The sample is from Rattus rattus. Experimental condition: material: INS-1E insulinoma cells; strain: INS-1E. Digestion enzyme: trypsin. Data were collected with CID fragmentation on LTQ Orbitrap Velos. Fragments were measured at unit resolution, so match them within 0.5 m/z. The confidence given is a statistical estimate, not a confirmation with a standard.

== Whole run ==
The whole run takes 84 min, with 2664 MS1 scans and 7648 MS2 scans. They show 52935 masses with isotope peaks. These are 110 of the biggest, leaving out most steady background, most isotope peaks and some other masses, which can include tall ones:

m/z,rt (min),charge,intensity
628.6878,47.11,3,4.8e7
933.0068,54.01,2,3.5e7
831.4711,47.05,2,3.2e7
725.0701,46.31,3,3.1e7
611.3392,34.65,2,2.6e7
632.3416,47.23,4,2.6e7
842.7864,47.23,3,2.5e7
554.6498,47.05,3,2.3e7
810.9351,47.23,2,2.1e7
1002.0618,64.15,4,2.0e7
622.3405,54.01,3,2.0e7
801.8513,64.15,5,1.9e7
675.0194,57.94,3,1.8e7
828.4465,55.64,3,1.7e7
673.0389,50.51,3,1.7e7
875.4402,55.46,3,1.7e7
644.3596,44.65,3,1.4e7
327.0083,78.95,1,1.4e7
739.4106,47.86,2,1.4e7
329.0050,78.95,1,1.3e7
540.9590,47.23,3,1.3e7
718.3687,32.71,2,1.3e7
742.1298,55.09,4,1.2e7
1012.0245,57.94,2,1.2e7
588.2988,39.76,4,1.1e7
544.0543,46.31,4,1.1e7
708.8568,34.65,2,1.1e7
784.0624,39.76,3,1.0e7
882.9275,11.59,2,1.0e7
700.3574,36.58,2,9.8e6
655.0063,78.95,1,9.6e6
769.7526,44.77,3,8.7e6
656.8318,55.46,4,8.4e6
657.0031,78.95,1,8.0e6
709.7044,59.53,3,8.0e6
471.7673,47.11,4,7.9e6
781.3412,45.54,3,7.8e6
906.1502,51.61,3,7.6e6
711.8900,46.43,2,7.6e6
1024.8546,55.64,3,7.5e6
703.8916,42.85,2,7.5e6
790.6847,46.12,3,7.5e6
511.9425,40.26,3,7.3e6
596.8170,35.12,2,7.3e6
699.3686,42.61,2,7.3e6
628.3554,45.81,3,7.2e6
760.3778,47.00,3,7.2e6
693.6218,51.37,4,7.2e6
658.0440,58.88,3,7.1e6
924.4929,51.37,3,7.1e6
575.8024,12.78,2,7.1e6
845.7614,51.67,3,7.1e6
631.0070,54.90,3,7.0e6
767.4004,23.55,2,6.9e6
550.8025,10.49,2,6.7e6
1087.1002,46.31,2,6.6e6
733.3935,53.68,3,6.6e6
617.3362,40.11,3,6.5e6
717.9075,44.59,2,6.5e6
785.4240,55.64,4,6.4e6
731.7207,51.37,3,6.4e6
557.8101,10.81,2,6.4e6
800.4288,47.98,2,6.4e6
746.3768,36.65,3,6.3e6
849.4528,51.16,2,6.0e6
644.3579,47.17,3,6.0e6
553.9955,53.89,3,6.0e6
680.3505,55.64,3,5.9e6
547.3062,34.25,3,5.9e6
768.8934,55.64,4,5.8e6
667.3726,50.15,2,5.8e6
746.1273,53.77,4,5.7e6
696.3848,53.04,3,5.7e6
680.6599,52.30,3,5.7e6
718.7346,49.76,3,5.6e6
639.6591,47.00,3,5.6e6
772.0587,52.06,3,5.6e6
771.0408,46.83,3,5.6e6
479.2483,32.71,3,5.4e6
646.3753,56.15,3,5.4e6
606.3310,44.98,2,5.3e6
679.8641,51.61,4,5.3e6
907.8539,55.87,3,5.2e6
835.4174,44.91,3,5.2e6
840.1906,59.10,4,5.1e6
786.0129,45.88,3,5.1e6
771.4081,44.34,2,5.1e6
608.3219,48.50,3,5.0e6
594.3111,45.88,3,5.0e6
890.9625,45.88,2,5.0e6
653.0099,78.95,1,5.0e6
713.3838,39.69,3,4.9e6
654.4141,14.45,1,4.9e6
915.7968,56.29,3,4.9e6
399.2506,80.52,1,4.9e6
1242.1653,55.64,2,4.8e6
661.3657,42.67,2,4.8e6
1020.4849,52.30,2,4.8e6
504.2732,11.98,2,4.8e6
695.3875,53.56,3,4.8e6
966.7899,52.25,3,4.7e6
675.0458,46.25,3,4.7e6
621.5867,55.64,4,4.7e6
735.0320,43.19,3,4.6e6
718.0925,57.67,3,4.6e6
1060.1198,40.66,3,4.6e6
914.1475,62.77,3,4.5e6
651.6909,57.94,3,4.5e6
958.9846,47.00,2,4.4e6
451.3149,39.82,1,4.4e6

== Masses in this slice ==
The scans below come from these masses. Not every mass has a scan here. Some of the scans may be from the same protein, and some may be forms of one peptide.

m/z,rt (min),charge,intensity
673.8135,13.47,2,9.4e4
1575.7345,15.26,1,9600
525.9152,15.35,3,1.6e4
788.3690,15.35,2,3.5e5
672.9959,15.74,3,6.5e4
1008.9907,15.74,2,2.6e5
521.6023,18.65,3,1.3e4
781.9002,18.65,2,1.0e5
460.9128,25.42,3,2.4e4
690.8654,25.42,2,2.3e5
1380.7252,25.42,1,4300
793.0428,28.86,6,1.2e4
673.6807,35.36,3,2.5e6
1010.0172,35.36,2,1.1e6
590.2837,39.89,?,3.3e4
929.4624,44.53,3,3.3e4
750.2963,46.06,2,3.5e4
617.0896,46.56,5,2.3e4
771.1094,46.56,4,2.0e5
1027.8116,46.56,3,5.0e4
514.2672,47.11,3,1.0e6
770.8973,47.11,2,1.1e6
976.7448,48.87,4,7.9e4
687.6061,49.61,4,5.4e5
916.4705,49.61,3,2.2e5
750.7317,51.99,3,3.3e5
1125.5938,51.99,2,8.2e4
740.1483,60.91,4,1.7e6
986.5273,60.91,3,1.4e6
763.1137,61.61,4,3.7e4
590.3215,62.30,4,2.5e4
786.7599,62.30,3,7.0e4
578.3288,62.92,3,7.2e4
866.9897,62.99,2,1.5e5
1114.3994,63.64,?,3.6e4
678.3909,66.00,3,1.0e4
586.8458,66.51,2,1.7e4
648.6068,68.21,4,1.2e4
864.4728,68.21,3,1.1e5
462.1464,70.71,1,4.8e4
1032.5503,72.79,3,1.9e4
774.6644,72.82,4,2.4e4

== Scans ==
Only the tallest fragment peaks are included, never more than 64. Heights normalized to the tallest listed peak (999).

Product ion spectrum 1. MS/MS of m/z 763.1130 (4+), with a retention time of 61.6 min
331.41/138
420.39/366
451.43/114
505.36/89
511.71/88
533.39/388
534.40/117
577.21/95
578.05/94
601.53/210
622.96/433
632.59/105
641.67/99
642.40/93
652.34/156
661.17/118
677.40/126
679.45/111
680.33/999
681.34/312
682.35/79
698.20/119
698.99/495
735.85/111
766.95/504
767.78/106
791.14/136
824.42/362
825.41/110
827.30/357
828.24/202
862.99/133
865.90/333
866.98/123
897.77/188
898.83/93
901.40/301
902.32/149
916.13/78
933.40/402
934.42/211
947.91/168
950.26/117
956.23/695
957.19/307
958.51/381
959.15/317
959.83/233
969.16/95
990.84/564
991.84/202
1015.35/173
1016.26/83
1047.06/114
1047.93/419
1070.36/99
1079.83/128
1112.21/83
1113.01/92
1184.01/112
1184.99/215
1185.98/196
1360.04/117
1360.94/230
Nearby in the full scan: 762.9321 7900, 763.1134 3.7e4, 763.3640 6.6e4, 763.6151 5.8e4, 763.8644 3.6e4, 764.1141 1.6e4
Explained peaks:
- 331.41: y2
- 698.20: y11^2+
- 766.95: y12^2+
- 511.71: y12^3+
- 824.42: y13^2+
- 897.77: y14^2+
- 933.40: y15^2+
- 622.96: y15^3+
- 990.84: y16^2+
- 661.17: y16^3+
- 1047.93: y17^2+
- 1112.21: y18^2+
- 420.39: b1
- 533.39: b2
- 680.33: b3
- 827.30: b4
- 1360.04: b20^2+
- 959.15: b21^3+
- 505.36: a2
- 652.34: a3
- 534.40: b2 M+1
- 681.34: b3 M+1
Ranking:
1. [iTRAQ8plex]-DLFFELDAM[Oxidation]DHLESFIAEC[Carbamidomethyl]DRR	0.99
Protein: LUC7-like (Luc7l1, G3V9R0, Rattus norvegicus)

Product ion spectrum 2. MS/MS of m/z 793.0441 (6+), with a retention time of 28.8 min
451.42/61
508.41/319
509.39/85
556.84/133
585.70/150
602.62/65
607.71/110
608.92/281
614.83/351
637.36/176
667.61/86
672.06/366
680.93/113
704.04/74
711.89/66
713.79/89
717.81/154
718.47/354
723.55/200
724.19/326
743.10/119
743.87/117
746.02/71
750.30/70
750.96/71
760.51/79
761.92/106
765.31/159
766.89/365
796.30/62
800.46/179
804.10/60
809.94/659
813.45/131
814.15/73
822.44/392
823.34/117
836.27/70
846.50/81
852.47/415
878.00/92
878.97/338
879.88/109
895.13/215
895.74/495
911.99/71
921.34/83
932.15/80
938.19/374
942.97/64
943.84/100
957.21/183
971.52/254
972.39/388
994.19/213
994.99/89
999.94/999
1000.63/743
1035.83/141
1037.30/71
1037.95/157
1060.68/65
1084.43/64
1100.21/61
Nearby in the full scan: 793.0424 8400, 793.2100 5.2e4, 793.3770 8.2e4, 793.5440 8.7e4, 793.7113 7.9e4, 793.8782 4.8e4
Explained peaks: none
Ranking: none found

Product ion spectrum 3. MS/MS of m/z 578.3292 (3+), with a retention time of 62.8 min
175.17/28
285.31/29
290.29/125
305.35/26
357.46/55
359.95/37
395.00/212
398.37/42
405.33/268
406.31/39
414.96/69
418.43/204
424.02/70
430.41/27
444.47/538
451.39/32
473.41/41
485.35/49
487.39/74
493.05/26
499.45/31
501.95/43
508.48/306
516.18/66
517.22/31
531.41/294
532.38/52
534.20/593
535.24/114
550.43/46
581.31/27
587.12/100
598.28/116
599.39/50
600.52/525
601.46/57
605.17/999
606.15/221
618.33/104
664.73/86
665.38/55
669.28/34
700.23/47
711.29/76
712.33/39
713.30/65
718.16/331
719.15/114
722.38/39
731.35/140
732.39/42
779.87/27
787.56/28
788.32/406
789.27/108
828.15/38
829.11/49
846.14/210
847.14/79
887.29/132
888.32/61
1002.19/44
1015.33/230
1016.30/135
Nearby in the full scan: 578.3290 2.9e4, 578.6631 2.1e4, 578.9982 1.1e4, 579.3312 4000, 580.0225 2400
Explained peaks:
- 175.17: y1
- 290.29: y2
- 405.33: y3
- 534.20: y4
- 605.17: y5
- 718.16: y6
- 846.14: y7
- 473.41: y8^2+
- 501.95: y9^2+
- 418.43: b1
- 531.41: b2
- 618.33: b3
- 731.35: b4
- 788.32: b5
- 887.29: b6
- 444.47: b6^2+
- 1015.33: b7
- 508.48: b7^2+
- 600.52: b9^2+
- 664.73: b10^2+
- 722.38: b11^2+
- 779.87: b12^2+
- 516.18: y4-H2O
- 587.12: y5-H2O
- 406.31: y3 M+1
- 532.38: b2 M+1
- 535.24: y4 M+1
- 606.15: y5 M+1
- 719.15: y6 M+1
- 732.39: b4 M+1
- 789.27: b5 M+1
- 847.14: y7 M+1
- 888.32: b6 M+1
- 1016.30: b7 M+1
Ranking:
1. [iTRAQ8plex]-LLSLGVQLAEDDR	0.99
Protein: Paternally-expressed gene 3 protein (Peg3, A0A8I5Y6D0, Rattus norvegicus)

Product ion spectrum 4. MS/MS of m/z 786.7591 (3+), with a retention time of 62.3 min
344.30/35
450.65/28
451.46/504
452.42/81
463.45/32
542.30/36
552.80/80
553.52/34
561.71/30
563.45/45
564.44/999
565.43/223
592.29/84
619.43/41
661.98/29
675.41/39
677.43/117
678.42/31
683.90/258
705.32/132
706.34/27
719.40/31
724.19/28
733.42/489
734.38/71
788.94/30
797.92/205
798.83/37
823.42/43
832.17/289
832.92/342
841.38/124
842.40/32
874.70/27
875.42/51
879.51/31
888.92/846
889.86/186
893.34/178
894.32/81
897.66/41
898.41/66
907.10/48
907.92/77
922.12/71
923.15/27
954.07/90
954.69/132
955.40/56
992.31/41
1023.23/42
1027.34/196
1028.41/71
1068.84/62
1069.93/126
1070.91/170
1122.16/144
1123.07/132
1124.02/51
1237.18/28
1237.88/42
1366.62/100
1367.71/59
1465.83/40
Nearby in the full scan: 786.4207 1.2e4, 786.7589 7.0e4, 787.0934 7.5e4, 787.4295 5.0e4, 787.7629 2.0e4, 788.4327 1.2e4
Explained peaks:
- 451.46: y1
- 564.44: y2
- 677.43: y3
- 893.34: y5
- 463.45: b2
- 592.29: b3
- 705.32: b4
- 1366.62: b10
- 683.90: b10^2+
- 1465.83: b11
- 733.42: b11^2+
- 797.92: b12^2+
- 841.38: b13^2+
- 954.69: b15^2+
- 788.94: b12-H2O^2+
- 888.92: b14-H2O^2+
- 452.42: y1 M+1
- 565.43: y2 M+1
- 678.42: y3 M+1
- 706.34: b4 M+1
- 894.32: y5 M+1
- 1367.71: b10 M+1
Ranking:
1. [iTRAQ8plex]-SAELGC[Carbamidomethyl]TVDEVESLIK[iTRAQ8plex]	0.99
Protein: Spectrin beta chain, non-erythrocytic 2 (Sptbn2, Q9QWN8, Rattus norvegicus)

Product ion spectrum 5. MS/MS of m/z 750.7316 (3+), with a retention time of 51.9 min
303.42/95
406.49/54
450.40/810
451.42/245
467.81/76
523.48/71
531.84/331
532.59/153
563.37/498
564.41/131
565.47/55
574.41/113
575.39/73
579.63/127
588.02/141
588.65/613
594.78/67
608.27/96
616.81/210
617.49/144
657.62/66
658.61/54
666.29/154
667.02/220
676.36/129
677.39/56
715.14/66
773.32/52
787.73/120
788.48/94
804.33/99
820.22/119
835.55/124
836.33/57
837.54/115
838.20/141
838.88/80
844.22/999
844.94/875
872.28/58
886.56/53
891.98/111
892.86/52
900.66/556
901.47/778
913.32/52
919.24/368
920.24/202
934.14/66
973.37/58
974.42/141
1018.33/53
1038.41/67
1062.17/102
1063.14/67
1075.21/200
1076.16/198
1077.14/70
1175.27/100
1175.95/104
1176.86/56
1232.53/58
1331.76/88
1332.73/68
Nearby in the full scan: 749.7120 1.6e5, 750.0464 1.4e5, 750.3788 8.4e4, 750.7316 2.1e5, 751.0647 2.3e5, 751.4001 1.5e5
Explained peaks:
- 450.40: y3
- 563.37: y4
- 676.36: y5
- 804.33: y6
- 919.24: y7
- 1018.33: y8
- 594.78: y10^2+
- 820.22: b5
- 531.84: b7^2+
- 588.65: b8^2+
- 1232.53: b9
- 616.81: b9^2+
- 1331.76: b10
- 666.29: b10^2+
- 787.73: b12^2+
- 844.22: b13^2+
- 901.47: b14^2+
- 974.42: b15^2+
- 1038.41: b16^2+
- 835.55: b13-H2O^2+
- 891.98: b14-H2O^2+
- 451.42: y3 M+1
- 564.41: y4 M+1
- 677.39: y5 M+1
- 920.24: y7 M+1
- 1332.73: b10 M+1
Ranking:
1. [iTRAQ8plex]-TGDNQNQLGVDQIIFQR	0.99
Protein: Fanconi anemia group D2 protein homolog (Fancd2, Q6IV68, Rattus norvegicus)

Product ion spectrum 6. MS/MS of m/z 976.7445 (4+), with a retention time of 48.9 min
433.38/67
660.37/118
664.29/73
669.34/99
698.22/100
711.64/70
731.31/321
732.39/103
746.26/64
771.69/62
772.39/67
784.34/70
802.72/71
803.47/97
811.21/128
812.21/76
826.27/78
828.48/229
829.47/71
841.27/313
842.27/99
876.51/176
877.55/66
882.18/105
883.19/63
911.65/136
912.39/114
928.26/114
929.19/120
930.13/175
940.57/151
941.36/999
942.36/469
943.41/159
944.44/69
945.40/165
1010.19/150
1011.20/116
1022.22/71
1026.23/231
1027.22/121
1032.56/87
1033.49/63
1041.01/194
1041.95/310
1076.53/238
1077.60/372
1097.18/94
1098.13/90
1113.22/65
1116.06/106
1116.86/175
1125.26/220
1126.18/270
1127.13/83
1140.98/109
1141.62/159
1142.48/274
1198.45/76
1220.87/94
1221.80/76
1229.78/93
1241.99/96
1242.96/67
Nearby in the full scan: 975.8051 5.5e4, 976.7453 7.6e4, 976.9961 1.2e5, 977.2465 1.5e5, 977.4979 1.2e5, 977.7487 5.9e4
Explained peaks:
- 669.34: y2
- 784.34: y3
- 841.27: y4
- 1026.23: y6
- 1041.95: y16^2+
- 1141.62: y18^2+
- 660.37: b3
- 731.31: b4
- 828.48: b5
- 941.36: b6
- 811.21: b5-NH3
- 732.39: b4 M+1
- 812.21: b5-NH3 M+1
- 842.27: y4 M+1
- 942.36: b6 M+1
- 1027.22: y6 M+1
Ranking:
1. [iTRAQ8plex]-QVQAPLPSPEASLEAQPAQGVM[Oxidation]EQAGQGDW[Dioxidation]K[iTRAQ8plex]	0.55
2. [iTRAQ8plex]-QVQAPLPSPEASLEAQP[Oxidation]AQGVMEQAGQGDW[Dioxidation]K[iTRAQ8plex]	0.25
3. [iTRAQ8plex]-QVQAPLP[Oxidation]SPEASLEAQPAQGVMEQAGQGDW[Dioxidation]K[iTRAQ8plex]	0.05
4. none of these	0.15
Protein: Holocarboxylase synthetase (Hlcs, D4AA38, Rattus norvegicus)

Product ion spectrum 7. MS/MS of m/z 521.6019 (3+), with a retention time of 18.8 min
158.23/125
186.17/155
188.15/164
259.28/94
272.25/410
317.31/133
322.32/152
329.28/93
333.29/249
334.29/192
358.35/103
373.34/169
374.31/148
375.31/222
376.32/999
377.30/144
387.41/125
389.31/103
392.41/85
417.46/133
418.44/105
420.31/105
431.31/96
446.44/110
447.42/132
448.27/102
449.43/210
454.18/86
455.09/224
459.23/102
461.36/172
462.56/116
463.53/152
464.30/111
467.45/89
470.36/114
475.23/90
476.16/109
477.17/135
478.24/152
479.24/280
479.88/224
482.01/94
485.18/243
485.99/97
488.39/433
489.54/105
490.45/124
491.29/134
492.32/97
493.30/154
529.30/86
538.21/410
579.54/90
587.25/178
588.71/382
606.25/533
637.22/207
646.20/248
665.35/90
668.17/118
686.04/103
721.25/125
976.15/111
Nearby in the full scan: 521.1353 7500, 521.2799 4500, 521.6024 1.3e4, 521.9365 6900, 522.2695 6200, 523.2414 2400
Explained peaks:
- 272.25: y2
- 387.41: y3
- 488.39: y4
- 587.25: y5
- 479.24: y9^2+
- 376.32: b1
- 606.25: b3
- 538.21: b8^2+
- 588.71: b9^2+
- 449.43: a2
- 377.30: b1 M+1
- 489.54: y4 M+1
Ranking:
1. [iTRAQ8plex]-ATEPGSEVTDPR	0.99
Protein: DNA-directed RNA polymerase I subunit RPA34 (Polr1g, A6J8M5, Rattus norvegicus)

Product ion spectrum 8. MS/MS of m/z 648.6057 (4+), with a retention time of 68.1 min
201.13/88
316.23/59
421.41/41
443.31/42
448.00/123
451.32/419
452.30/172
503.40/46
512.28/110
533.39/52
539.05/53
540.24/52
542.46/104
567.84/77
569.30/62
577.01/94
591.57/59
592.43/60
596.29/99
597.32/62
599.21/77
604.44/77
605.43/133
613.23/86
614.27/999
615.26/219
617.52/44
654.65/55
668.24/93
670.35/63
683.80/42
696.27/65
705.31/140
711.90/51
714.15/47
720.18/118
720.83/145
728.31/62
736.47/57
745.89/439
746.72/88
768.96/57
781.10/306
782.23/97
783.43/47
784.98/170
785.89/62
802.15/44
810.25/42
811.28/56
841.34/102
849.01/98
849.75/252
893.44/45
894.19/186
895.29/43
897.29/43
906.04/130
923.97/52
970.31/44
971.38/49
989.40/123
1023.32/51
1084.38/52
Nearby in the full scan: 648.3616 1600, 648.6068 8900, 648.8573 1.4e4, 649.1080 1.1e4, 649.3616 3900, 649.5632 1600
Explained peaks:
- 451.32: y1
- 614.27: y2
- 841.34: y4
- 970.31: y5
- 542.46: y6^2+
- 720.83: y10^2+
- 784.98: y11^2+
- 849.75: y12^2+
- 906.04: y13^2+
- 668.24: b3
- 781.10: b4
- 894.19: b5
- 1023.32: b6
- 512.28: b6^2+
- 605.43: b8^2+
- 705.31: b10^2+
- 989.40: b15^2+
- 745.89: b11-H2O^2+
- 596.29: y2-H2O or b8-H2O^2+
- 452.30: y1 M+1
- 615.26: y2 M+1
- 782.23: b4 M+1
- 895.29: b5 M+1
Ranking:
1. [iTRAQ8plex]-M[Oxidation]TDLLEEGVTVIENIYK[iTRAQ8plex]	0.99
Protein: Syntaxin binding protein 3 (Stxbp3, Q99PV2, Rattus norvegicus)

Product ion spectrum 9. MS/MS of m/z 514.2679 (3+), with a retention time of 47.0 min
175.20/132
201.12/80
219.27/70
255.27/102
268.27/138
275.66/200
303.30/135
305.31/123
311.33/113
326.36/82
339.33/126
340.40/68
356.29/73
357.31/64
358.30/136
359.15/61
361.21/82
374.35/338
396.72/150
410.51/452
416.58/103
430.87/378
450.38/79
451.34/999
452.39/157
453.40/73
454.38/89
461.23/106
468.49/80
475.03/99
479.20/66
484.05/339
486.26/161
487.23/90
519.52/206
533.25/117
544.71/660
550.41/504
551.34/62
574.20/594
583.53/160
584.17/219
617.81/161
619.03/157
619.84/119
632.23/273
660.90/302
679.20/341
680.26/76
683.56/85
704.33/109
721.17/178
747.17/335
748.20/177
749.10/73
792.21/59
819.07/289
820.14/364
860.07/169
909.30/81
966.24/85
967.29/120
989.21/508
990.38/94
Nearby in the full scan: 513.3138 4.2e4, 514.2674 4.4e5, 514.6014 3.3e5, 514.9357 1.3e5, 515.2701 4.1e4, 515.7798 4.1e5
Explained peaks:
- 175.20: y1
- 374.35: y3
- 574.20: y5
- 721.17: y6
- 361.21: y6^2+
- 792.21: y7
- 396.72: y7^2+
- 454.38: y8^2+
- 820.14: b5
- 410.51: b5^2+
- 967.29: b6
- 484.05: b6^2+
- 519.52: b7^2+
- 584.17: b8^2+
Ranking:
1. [iTRAQ8plex]-SLEDAFAEAQR	0.99
Protein: Structural maintenance of chromosomes protein (Smc2, D4A5Q2, Rattus norvegicus)

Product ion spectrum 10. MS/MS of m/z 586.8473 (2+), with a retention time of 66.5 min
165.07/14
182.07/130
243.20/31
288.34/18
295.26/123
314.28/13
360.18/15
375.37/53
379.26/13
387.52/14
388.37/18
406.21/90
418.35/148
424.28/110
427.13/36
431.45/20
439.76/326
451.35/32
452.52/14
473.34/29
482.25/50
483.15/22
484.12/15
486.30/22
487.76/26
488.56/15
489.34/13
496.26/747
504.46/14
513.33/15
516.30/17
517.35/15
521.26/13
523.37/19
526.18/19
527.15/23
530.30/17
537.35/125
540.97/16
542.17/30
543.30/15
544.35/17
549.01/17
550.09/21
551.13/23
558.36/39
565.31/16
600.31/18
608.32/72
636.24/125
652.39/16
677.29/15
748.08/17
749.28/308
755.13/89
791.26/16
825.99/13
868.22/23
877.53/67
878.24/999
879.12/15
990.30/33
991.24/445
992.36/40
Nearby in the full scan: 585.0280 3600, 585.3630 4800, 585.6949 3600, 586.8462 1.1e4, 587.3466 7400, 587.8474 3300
Explained peaks:
- 182.07: y1
- 295.26: y2
- 424.28: y3
- 755.13: y6
- 418.35: b1
- 636.24: b3
- 749.28: b4
- 878.24: b5
- 406.21: y3-H2O
- 537.35: y4 or a2
- 879.12: b5 M+1
Ranking:
1. [iTRAQ8plex]-LFAIEIY	0.99
Protein: Cytoskeleton-associated protein 5 (Ckap5, A0A8I6ALB1, Rattus norvegicus)

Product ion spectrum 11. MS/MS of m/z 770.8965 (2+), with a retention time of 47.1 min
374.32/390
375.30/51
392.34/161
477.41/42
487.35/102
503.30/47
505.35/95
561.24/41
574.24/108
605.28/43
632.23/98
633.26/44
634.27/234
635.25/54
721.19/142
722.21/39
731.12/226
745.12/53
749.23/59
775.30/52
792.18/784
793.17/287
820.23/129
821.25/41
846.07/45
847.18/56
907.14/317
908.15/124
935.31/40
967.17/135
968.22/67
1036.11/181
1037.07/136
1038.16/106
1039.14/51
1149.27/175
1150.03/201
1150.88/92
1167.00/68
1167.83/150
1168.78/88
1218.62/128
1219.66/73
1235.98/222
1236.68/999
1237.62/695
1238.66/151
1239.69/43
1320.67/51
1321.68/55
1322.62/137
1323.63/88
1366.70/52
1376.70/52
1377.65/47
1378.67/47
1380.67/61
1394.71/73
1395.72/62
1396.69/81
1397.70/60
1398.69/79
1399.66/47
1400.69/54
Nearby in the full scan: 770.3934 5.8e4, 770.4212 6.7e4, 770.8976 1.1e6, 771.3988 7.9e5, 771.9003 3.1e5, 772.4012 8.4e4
The same neutral mass as scan 9, at another charge and at about the same time. Shared peaks include scan 9's b5, b6, y3, y5, y6 and y7.
Explained peaks:
- 374.32: y3
- 503.30: y4
- 574.24: y5
- 721.19: y6
- 792.18: y7
- 907.14: y8
- 1036.11: y9
- 1149.27: y10
- 505.35: b2
- 634.27: b3
- 749.23: b4
- 820.23: b5
- 967.17: b6
- 1366.70: b10
- 775.30: y7-NH3
- 731.12: b4-H2O
- 375.30: y3 M+1
- 635.25: b3 M+1
- 722.21: y6 M+1
- 793.17: y7 M+1
- 821.25: b5 M+1
- 908.15: y8 M+1
- 968.22: b6 M+1
- 1037.07: y9 M+1
Ranking:
1. [iTRAQ8plex]-SLEDAFAEAQR	0.99
Protein: Structural maintenance of chromosomes protein (Smc2, D4A5Q2, Rattus norvegicus)

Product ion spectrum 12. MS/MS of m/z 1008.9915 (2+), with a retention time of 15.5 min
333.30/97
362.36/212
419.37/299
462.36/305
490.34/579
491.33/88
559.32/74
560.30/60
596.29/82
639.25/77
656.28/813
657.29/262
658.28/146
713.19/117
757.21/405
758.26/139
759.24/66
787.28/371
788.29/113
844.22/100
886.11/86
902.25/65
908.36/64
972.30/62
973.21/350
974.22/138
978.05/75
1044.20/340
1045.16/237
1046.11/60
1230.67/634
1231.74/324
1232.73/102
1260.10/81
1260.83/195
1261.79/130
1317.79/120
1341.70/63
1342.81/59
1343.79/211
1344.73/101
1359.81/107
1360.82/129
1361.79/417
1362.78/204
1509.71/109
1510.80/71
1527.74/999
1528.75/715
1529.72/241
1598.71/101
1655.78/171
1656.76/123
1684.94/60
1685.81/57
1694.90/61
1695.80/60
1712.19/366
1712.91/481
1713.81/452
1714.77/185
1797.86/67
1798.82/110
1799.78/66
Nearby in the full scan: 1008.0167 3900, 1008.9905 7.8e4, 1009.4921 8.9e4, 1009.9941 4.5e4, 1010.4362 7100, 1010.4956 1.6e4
Explained peaks:
- 333.30: y3
- 656.28: y6
- 757.21: y7
- 1044.20: y10
- 1230.67: y12
- 1359.81: y13
- 1527.74: y15
- 1598.71: y16
- 1655.78: y17
- 362.36: b1
- 419.37: b2
- 490.34: b3
- 787.28: b6
- 844.22: b7
- 1260.83: b11
- 1361.79: b12
- 1684.94: b15
- 639.25: y6-NH3
- 1341.70: y13-H2O
- 1509.71: y15-H2O
- 1343.79: b12-H2O
- 462.36: y4 or a3
- 491.33: b3 M+1
- 657.29: y6 M+1
- 758.26: y7 M+1
- 788.29: b6 M+1
- 1045.16: y10 M+1
- 1231.74: y12 M+1
- 1261.79: b11 M+1
- 1342.81: y13-H2O M+1
- 1344.73: b12-H2O M+1
- 1362.78: b12 M+1
- 1528.75: y15 M+1
- 1656.76: y17 M+1
- 1685.81: b15 M+1
Ranking:
1. [iTRAQ8plex]-GGAPAEGEGTETPPEASR	0.99
Protein: DNA (cytosine-5)-methyltransferase 3A (Dnmt3a, Q1LZ53, Rattus norvegicus)

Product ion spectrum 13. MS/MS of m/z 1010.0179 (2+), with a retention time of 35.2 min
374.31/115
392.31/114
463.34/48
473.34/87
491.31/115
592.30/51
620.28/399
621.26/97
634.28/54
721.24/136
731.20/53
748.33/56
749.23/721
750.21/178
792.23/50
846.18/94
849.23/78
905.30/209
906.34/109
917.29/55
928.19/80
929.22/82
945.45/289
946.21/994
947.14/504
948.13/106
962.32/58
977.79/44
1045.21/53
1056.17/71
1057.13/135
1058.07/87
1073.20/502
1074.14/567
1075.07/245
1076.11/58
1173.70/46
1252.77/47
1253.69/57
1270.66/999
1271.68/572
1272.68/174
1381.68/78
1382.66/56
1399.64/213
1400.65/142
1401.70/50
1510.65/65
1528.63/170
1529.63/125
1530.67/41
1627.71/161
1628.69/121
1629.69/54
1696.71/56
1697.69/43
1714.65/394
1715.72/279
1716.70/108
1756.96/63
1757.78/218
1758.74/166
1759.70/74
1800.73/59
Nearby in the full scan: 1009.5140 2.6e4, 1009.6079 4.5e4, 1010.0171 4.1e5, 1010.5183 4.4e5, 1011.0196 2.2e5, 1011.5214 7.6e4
Explained peaks:
- 634.28: y6
- 792.23: y8
- 849.23: y9
- 946.21: y10
- 1270.66: y13
- 1399.64: y14
- 1528.63: y15
- 1627.71: y16
- 392.31: b1
- 491.31: b2
- 620.28: b3
- 749.23: b4
- 846.18: b5
- 945.45: b6
- 1757.78: b15
- 1381.68: y14-H2O
- 1510.65: y15-H2O
- 731.20: b4-H2O
- 463.34: a2
- 592.30: a3
- 721.24: a4
- 621.26: b3 M+1
- 750.21: b4 M+1
- 947.14: y10 M+1
- 1271.68: y13 M+1
- 1400.65: y14 M+1
- 1529.63: y15 M+1
- 1628.69: y16 M+1
- 1758.74: b15 M+1
Ranking:
1. [iTRAQ8plex]-SVEEPVQPGGTGLSDSR	0.99
Protein: Kinesin light chain (Klc2, A0A8I5Y868, Rattus norvegicus)

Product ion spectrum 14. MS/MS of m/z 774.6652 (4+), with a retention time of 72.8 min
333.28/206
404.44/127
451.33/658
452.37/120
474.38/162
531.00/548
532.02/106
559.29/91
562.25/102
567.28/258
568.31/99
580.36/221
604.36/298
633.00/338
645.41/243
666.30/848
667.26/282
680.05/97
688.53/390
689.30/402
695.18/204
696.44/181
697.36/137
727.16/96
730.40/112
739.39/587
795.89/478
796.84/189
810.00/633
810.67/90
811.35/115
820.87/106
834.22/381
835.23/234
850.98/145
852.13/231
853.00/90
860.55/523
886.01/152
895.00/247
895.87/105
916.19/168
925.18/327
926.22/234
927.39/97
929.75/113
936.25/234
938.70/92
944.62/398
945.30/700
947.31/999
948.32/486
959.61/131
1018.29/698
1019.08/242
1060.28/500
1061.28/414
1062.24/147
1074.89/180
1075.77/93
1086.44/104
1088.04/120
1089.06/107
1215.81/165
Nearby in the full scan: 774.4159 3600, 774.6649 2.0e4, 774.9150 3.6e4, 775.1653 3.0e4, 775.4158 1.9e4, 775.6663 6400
Explained peaks:
- 451.33: y1
- 695.18: y3
- 925.18: y5
- 688.53: y9^2+
- 795.89: y11^2+
- 852.13: y12^2+
- 916.19: y13^2+
- 945.30: y14^2+
- 1018.29: y15^2+
- 1074.89: y16^2+
- 1215.81: y19^2+
- 567.28: b2
- 666.30: b3
- 834.22: b5
- 1060.28: b7
- 860.55: b13^2+
- 895.00: b14-H2O^2+
- 810.00: b12^2+ or y4
- 947.31: b6 or b15^2+
- 452.37: y1 M+1
- 568.31: b2 M+1
- 667.26: b3 M+1
- 835.23: b5 M+1
- 926.22: y5 M+1
- 1061.28: b7 M+1
Ranking:
1. [iTRAQ8plex]-VYVPALIFGQLLTSSNYDDDEK[iTRAQ8plex]	0.99
Protein: a variant or close relative of DNA topoisomerase 2-alpha (Top2a, P41516, Rattus norvegicus)

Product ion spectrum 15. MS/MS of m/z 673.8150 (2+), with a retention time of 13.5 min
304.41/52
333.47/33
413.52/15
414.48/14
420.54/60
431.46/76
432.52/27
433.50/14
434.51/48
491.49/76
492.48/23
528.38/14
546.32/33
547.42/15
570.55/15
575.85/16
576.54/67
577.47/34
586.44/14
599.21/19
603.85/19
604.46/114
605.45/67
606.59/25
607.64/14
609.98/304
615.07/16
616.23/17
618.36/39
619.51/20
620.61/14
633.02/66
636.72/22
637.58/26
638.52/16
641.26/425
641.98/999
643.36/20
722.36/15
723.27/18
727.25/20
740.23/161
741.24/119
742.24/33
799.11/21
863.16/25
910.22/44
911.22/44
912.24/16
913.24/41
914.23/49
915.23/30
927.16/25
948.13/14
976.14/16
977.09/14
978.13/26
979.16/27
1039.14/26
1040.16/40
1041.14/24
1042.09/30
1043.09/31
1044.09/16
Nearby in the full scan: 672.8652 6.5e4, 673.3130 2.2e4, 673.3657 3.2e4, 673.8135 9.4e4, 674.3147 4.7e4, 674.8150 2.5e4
Explained peaks:
- 546.32: y4
- 547.42: y4 M+1
Ranking:
1. [iTRAQ8plex]-DM[Oxidation]SM[Oxidation]LEER	0.90
Protein: Cytoskeleton-associated protein 5 (Ckap5, A0A8I6ALB1, Rattus norvegicus)

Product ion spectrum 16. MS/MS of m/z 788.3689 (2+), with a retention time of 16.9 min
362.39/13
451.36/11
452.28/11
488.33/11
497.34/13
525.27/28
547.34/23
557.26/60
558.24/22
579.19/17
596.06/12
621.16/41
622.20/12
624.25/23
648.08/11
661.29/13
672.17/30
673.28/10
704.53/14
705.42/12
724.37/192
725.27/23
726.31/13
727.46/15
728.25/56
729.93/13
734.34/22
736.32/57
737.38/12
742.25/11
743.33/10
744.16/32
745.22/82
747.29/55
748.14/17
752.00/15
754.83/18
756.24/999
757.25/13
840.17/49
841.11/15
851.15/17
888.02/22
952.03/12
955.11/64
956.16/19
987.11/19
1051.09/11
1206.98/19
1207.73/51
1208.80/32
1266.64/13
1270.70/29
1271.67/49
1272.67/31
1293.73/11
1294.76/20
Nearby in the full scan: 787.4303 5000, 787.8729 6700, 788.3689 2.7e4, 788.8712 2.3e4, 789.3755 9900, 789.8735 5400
Explained peaks:
- 621.16: y6
- 736.32: y7
- 525.27: b2
- 624.25: b3
- 840.17: b5
- 622.20: y6 M+1
- 737.38: y7 M+1
- 841.11: b5 M+1
Ranking:
1. [iTRAQ8plex]-GYVTDDGQGM[Oxidation]GR	0.90
Protein: Fragile X messenger ribonucleoprotein 1 (Fmr1, Q80WE1, Rattus norvegicus)

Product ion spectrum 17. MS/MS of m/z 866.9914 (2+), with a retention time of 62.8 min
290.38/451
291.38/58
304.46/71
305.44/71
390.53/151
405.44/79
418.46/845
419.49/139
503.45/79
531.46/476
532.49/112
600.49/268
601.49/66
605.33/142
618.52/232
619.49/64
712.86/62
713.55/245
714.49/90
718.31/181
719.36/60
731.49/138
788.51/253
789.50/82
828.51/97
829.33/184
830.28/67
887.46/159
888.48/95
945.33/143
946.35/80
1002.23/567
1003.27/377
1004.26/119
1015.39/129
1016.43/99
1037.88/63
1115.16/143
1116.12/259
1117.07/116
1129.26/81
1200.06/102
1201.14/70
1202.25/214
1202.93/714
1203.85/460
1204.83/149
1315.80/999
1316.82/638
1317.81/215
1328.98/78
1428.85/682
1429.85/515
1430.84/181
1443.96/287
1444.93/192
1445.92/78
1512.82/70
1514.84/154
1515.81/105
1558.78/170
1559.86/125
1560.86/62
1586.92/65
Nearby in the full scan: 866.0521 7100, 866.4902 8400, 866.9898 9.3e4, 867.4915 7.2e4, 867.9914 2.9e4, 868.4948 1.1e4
Same neutral mass as scan 3, at another charge and at about the same time. Recurring here: that scan's b3, b4, b5, b6, y2, y3, y5 and y6.
Explained peaks:
- 290.38: y2
- 405.44: y3
- 605.33: y5
- 718.31: y6
- 945.33: y8
- 1002.23: y9
- 1202.93: y11
- 1315.80: y12
- 418.46: b1
- 531.46: b2
- 618.52: b3
- 731.49: b4
- 788.51: b5
- 887.46: b6
- 1200.06: b9
- 1328.98: b10
- 1443.96: b11
- 1558.78: b12
- 828.51: y7-H2O
- 600.49: b3-H2O
- 713.55: b4-H2O
- 390.53: a1
- 503.45: a2
- 419.49: b1 M+1
- 532.49: b2 M+1
- 601.49: b3-H2O M+1
- 619.49: b3 M+1
- 714.49: b4-H2O M+1
- 719.36: y6 M+1
- 789.50: b5 M+1
- 888.48: b6 M+1
- 946.35: y8 M+1
- 1003.27: y9 M+1
- 1201.14: b9 M+1
- 1203.85: y11 M+1
- 1316.82: y12 M+1
- 1444.93: b11 M+1
- 1559.86: b12 M+1
Ranking:
1. [iTRAQ8plex]-LLSLGVQLAEDDR	0.99
Protein: Paternally-expressed gene 3 protein (Peg3, A0A8I5Y6D0, Rattus norvegicus)

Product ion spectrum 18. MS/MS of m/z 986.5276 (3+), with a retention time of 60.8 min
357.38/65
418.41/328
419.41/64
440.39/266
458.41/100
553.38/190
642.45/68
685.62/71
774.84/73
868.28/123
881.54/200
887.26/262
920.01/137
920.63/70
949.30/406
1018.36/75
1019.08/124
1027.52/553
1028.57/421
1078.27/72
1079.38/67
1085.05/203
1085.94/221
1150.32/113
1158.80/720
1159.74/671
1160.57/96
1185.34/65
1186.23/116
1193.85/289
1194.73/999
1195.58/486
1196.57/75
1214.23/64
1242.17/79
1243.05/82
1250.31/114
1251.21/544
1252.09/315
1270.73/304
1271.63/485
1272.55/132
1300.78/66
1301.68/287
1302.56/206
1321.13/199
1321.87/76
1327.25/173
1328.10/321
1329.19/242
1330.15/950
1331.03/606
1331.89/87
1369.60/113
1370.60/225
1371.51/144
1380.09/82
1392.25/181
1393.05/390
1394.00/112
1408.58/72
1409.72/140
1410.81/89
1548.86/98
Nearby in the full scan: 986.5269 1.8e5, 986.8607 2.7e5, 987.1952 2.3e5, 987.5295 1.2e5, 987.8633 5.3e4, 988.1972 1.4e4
Explained peaks:
- 418.41: y3
- 1548.86: y10
- 774.84: y10^2+
- 881.54: y12^2+
- 1027.52: y14^2+
- 685.62: y14^3+
- 1085.05: y15^2+
- 1158.80: y16^2+
- 1301.68: y19^2+
- 1330.15: y20^2+
- 920.01: y21^3+
- 949.30: y22^3+
- 357.38: b4
- 458.41: b5
- 1409.72: b13
- 1270.73: b20^2+
- 1392.25: b22^2+
- 1185.34: y17-H2O^2+
- 553.38: b6-H2O
- 419.41: y3 M+1
- 1410.81: b13 M+1
Ranking:
1. [Acetyl]-ASVGTLAFDEYGRPFLIIK[iTRAQ8plex]DQDR	0.99
Protein: T-complex protein 1 subunit epsilon (Cct5, Q68FQ0, Rattus norvegicus)

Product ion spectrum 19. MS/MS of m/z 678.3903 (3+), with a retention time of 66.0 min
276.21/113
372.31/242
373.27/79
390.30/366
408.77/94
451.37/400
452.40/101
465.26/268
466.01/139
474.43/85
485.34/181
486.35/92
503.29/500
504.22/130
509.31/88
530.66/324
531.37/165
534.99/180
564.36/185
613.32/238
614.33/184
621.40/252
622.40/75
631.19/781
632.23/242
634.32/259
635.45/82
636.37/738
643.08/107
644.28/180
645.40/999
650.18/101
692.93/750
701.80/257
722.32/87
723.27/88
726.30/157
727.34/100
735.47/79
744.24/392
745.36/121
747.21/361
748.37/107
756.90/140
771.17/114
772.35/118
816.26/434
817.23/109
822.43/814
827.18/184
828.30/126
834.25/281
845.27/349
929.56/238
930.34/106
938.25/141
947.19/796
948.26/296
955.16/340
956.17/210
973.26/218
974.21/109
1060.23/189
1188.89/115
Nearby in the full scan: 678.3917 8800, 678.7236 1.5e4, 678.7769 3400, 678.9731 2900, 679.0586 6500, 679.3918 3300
Explained peaks:
- 503.29: y4
- 631.19: y5
- 744.24: y6
- 845.27: y7
- 973.26: y8
- 747.21: b4
- 834.25: b5
- 530.66: b7^2+
- 645.40: b9^2+
- 701.80: b10^2+
- 822.43: b12^2+
- 816.26: b5-H2O
- 636.37: b9-H2O^2+
- 692.93: b10-H2O^2+
- 756.90: b11-H2O^2+
- 504.22: y4 M+1
- 632.23: y5 M+1
- 745.36: y6 M+1
- 748.37: b4 M+1
- 817.23: b5-H2O M+1
- 974.21: y8 M+1
Ranking:
1. [iTRAQ8plex]-DDVLSLLQTLQLNTR	0.99
Protein: Fanconi anemia group D2 protein homolog (Fancd2, Q6IV68, Rattus norvegicus)

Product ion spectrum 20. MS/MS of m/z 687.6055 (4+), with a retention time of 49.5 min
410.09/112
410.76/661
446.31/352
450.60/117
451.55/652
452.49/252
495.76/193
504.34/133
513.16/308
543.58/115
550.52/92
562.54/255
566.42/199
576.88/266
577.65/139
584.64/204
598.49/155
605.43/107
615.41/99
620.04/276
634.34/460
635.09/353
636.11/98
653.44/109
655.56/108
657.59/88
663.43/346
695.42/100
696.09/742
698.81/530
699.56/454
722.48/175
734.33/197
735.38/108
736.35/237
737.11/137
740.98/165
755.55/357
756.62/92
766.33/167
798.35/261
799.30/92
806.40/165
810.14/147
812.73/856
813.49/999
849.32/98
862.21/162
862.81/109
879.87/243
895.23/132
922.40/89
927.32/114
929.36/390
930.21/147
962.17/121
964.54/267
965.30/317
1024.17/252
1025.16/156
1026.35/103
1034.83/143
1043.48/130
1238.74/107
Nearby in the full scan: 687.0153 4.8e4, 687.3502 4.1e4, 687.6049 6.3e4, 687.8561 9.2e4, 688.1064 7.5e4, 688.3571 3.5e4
Explained peaks:
- 451.55: y1
- 663.43: y3
- 698.81: y9^2+
- 755.55: y10^2+
- 862.81: y12^2+
- 927.32: y13^2+
- 1238.74: b8
- 740.98: b10^2+
- 929.36: b13^2+
- 965.30: b14^2+
- 1043.48: b15^2+
- 566.42: y2 or b2
- 766.33: b4 or y17^3+
Ranking:
1. [iTRAQ8plex]-M[Oxidation]NLSEEVDLEDYVARPDK[iTRAQ8plex]	0.99
Protein: 26S proteasome regulatory subunit 6B (Psmc4, Q63570, Rattus norvegicus)

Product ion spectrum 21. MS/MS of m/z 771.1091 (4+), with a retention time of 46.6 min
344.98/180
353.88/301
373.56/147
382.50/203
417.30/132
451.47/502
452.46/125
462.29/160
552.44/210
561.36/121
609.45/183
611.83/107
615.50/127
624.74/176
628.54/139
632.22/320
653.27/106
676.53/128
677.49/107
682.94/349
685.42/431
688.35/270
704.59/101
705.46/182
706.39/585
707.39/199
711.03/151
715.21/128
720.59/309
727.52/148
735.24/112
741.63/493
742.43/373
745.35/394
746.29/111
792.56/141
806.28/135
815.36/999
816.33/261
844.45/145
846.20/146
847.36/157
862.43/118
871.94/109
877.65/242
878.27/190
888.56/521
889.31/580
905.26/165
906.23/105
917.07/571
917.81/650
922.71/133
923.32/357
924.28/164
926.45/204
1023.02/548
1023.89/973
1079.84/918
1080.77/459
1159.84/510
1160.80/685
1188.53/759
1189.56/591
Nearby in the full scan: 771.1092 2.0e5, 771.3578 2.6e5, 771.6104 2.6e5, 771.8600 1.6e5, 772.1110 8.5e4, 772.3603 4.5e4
Explained peaks:
- 451.47: y1
- 552.44: y2
- 609.45: y3
- 706.39: y4
- 353.88: y4^2+
- 923.32: y6
- 462.29: y6^2+
- 653.27: y10^2+
- 1160.80: y18^2+
- 628.54: b8^2+
- 685.42: b9^2+
- 815.36: b11^2+
- 889.31: b12^2+
- 917.81: b13^2+
- 1023.89: b15^2+
- 1079.84: b16^2+
- 1159.84: b17^2+
- 1188.53: b18^2+
- 688.35: y4-H2O
- 806.28: b11-H2O^2+
- 452.46: y1 M+1
- 707.39: y4 M+1
- 924.28: y6 M+1
Ranking:
1. [iTRAQ8plex]-DM[Oxidation]HGDSEYNIM[Oxidation]FGPDIC[Carbamidomethyl]GPGTK[iTRAQ8plex]	0.99
Protein: Calreticulin (Calr, P18418, Rattus norvegicus)

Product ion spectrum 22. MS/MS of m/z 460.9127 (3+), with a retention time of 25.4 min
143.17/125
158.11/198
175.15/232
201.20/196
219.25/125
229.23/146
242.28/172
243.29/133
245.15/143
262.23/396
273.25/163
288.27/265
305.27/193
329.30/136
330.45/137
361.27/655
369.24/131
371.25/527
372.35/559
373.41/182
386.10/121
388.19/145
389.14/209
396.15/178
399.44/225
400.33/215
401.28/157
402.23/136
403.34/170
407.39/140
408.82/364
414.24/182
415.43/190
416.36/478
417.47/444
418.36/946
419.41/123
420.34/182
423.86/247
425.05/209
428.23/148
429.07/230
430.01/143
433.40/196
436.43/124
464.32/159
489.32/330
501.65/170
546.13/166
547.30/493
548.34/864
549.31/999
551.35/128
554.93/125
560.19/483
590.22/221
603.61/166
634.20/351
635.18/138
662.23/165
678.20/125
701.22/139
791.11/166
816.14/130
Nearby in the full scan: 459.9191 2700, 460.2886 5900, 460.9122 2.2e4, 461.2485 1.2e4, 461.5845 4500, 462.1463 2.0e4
Explained peaks:
- 175.15: y1
- 262.23: y2
- 361.27: y3
- 489.32: y4
- 418.36: b1
- 547.30: b2
- 396.15: b4^2+
- 560.19: b7^2+
- 158.11: y1-NH3
- 245.15: y4^2+ or y2-NH3
- 419.41: b1 M+1
Ranking:
1. [iTRAQ8plex]-IEDETQVSR	0.99
Protein: Mediator of RNA polymerase II transcription subunit 22 (Med22, A0JPN6, Rattus norvegicus)

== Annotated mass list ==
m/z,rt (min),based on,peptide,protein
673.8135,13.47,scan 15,[iTRAQ8plex]-DM[Oxidation]SM[Oxidation]LEER,Ckap5
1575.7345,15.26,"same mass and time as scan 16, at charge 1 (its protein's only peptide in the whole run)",[iTRAQ8plex]-GYVTDDGQGM[Oxidation]GR,Fmr1 (rests on one peptide)
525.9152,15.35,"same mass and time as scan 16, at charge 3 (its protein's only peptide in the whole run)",[iTRAQ8plex]-GYVTDDGQGM[Oxidation]GR,Fmr1 (rests on one peptide)
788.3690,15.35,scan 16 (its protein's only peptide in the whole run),[iTRAQ8plex]-GYVTDDGQGM[Oxidation]GR,Fmr1 (rests on one peptide)
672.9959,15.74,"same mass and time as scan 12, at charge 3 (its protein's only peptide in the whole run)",[iTRAQ8plex]-GGAPAEGEGTETPPEASR,Dnmt3a (rests on one peptide)
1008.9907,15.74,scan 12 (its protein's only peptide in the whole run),[iTRAQ8plex]-GGAPAEGEGTETPPEASR,Dnmt3a (rests on one peptide)
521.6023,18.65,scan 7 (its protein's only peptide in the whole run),[iTRAQ8plex]-ATEPGSEVTDPR,Polr1g (rests on one peptide)
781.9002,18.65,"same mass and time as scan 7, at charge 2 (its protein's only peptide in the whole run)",[iTRAQ8plex]-ATEPGSEVTDPR,Polr1g (rests on one peptide)
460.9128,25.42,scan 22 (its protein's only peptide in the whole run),[iTRAQ8plex]-IEDETQVSR,Med22 (rests on one peptide)
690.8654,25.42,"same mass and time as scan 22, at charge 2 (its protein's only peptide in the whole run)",[iTRAQ8plex]-IEDETQVSR,Med22 (rests on one peptide)
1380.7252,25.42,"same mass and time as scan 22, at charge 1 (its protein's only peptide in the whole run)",[iTRAQ8plex]-IEDETQVSR,Med22 (rests on one peptide)
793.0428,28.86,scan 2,unknown,-
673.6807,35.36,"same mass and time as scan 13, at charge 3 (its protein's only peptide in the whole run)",[iTRAQ8plex]-SVEEPVQPGGTGLSDSR,Klc2 (rests on one peptide)
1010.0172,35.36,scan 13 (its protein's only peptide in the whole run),[iTRAQ8plex]-SVEEPVQPGGTGLSDSR,Klc2 (rests on one peptide)
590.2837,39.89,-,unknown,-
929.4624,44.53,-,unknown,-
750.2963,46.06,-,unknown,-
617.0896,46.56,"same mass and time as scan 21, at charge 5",[iTRAQ8plex]-DM[Oxidation]HGDSEYNIM[Oxidation]FGPDIC[Carbamidomethyl]GPGTK[iTRAQ8plex],Calr
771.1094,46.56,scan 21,[iTRAQ8plex]-DM[Oxidation]HGDSEYNIM[Oxidation]FGPDIC[Carbamidomethyl]GPGTK[iTRAQ8plex],Calr
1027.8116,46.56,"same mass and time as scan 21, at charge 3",[iTRAQ8plex]-DM[Oxidation]HGDSEYNIM[Oxidation]FGPDIC[Carbamidomethyl]GPGTK[iTRAQ8plex],Calr
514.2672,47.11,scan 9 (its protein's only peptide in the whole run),[iTRAQ8plex]-SLEDAFAEAQR,Smc2 (rests on one peptide)
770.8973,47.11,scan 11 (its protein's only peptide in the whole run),[iTRAQ8plex]-SLEDAFAEAQR,Smc2 (rests on one peptide)
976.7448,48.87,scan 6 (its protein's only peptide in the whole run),[iTRAQ8plex]-QVQAPLPSPEASLEAQPAQGVM[Oxidation]EQAGQGDW[Dioxidation]K[iTRAQ8plex] (site uncertain),Hlcs (rests on one peptide)
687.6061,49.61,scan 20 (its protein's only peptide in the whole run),[iTRAQ8plex]-M[Oxidation]NLSEEVDLEDYVARPDK[iTRAQ8plex],Psmc4 (rests on one peptide)
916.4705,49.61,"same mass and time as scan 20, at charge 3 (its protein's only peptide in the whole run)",[iTRAQ8plex]-M[Oxidation]NLSEEVDLEDYVARPDK[iTRAQ8plex],Psmc4 (rests on one peptide)
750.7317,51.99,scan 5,[iTRAQ8plex]-TGDNQNQLGVDQIIFQR,Fancd2
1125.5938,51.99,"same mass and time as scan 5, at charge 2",[iTRAQ8plex]-TGDNQNQLGVDQIIFQR,Fancd2
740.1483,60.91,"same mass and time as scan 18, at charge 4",[Acetyl]-ASVGTLAFDEYGRPFLIIK[iTRAQ8plex]DQDR,Cct5
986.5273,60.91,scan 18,[Acetyl]-ASVGTLAFDEYGRPFLIIK[iTRAQ8plex]DQDR,Cct5
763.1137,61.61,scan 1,[iTRAQ8plex]-DLFFELDAM[Oxidation]DHLESFIAEC[Carbamidomethyl]DRR,Luc7l1
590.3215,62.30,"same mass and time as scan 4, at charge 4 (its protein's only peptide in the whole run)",[iTRAQ8plex]-SAELGC[Carbamidomethyl]TVDEVESLIK[iTRAQ8plex],Sptbn2 (rests on one peptide)
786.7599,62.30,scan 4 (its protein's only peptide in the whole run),[iTRAQ8plex]-SAELGC[Carbamidomethyl]TVDEVESLIK[iTRAQ8plex],Sptbn2 (rests on one peptide)
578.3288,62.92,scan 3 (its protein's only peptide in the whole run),[iTRAQ8plex]-LLSLGVQLAEDDR,Peg3 (rests on one peptide)
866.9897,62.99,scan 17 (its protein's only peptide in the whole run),[iTRAQ8plex]-LLSLGVQLAEDDR,Peg3 (rests on one peptide)
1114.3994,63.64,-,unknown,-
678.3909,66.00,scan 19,[iTRAQ8plex]-DDVLSLLQTLQLNTR,Fancd2
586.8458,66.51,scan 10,[iTRAQ8plex]-LFAIEIY,Ckap5
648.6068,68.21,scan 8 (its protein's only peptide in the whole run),[iTRAQ8plex]-M[Oxidation]TDLLEEGVTVIENIYK[iTRAQ8plex],Stxbp3 (rests on one peptide)
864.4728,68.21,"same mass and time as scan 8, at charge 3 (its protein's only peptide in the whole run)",[iTRAQ8plex]-M[Oxidation]TDLLEEGVTVIENIYK[iTRAQ8plex],Stxbp3 (rests on one peptide)
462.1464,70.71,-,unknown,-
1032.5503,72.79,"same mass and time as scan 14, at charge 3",[iTRAQ8plex]-VYVPALIFGQLLTSSNYDDDEK[iTRAQ8plex],a variant or close relative of Top2a
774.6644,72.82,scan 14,[iTRAQ8plex]-VYVPALIFGQLLTSSNYDDDEK[iTRAQ8plex],a variant or close relative of Top2a

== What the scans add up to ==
- Scans 5 and 19: 2 peptides of Fanconi anemia group D2 protein homolog (Fancd2, Q6IV68, Rattus norvegicus). These scans cover residues 61-77 and 1322-1336 of its 1451 residues.
- Scans 10 and 15: 2 peptides of Cytoskeleton-associated protein 5 (Ckap5, A0A8I6ALB1, Rattus norvegicus). These scans cover residues 186-192 and 1412-1419 of its 2040 residues.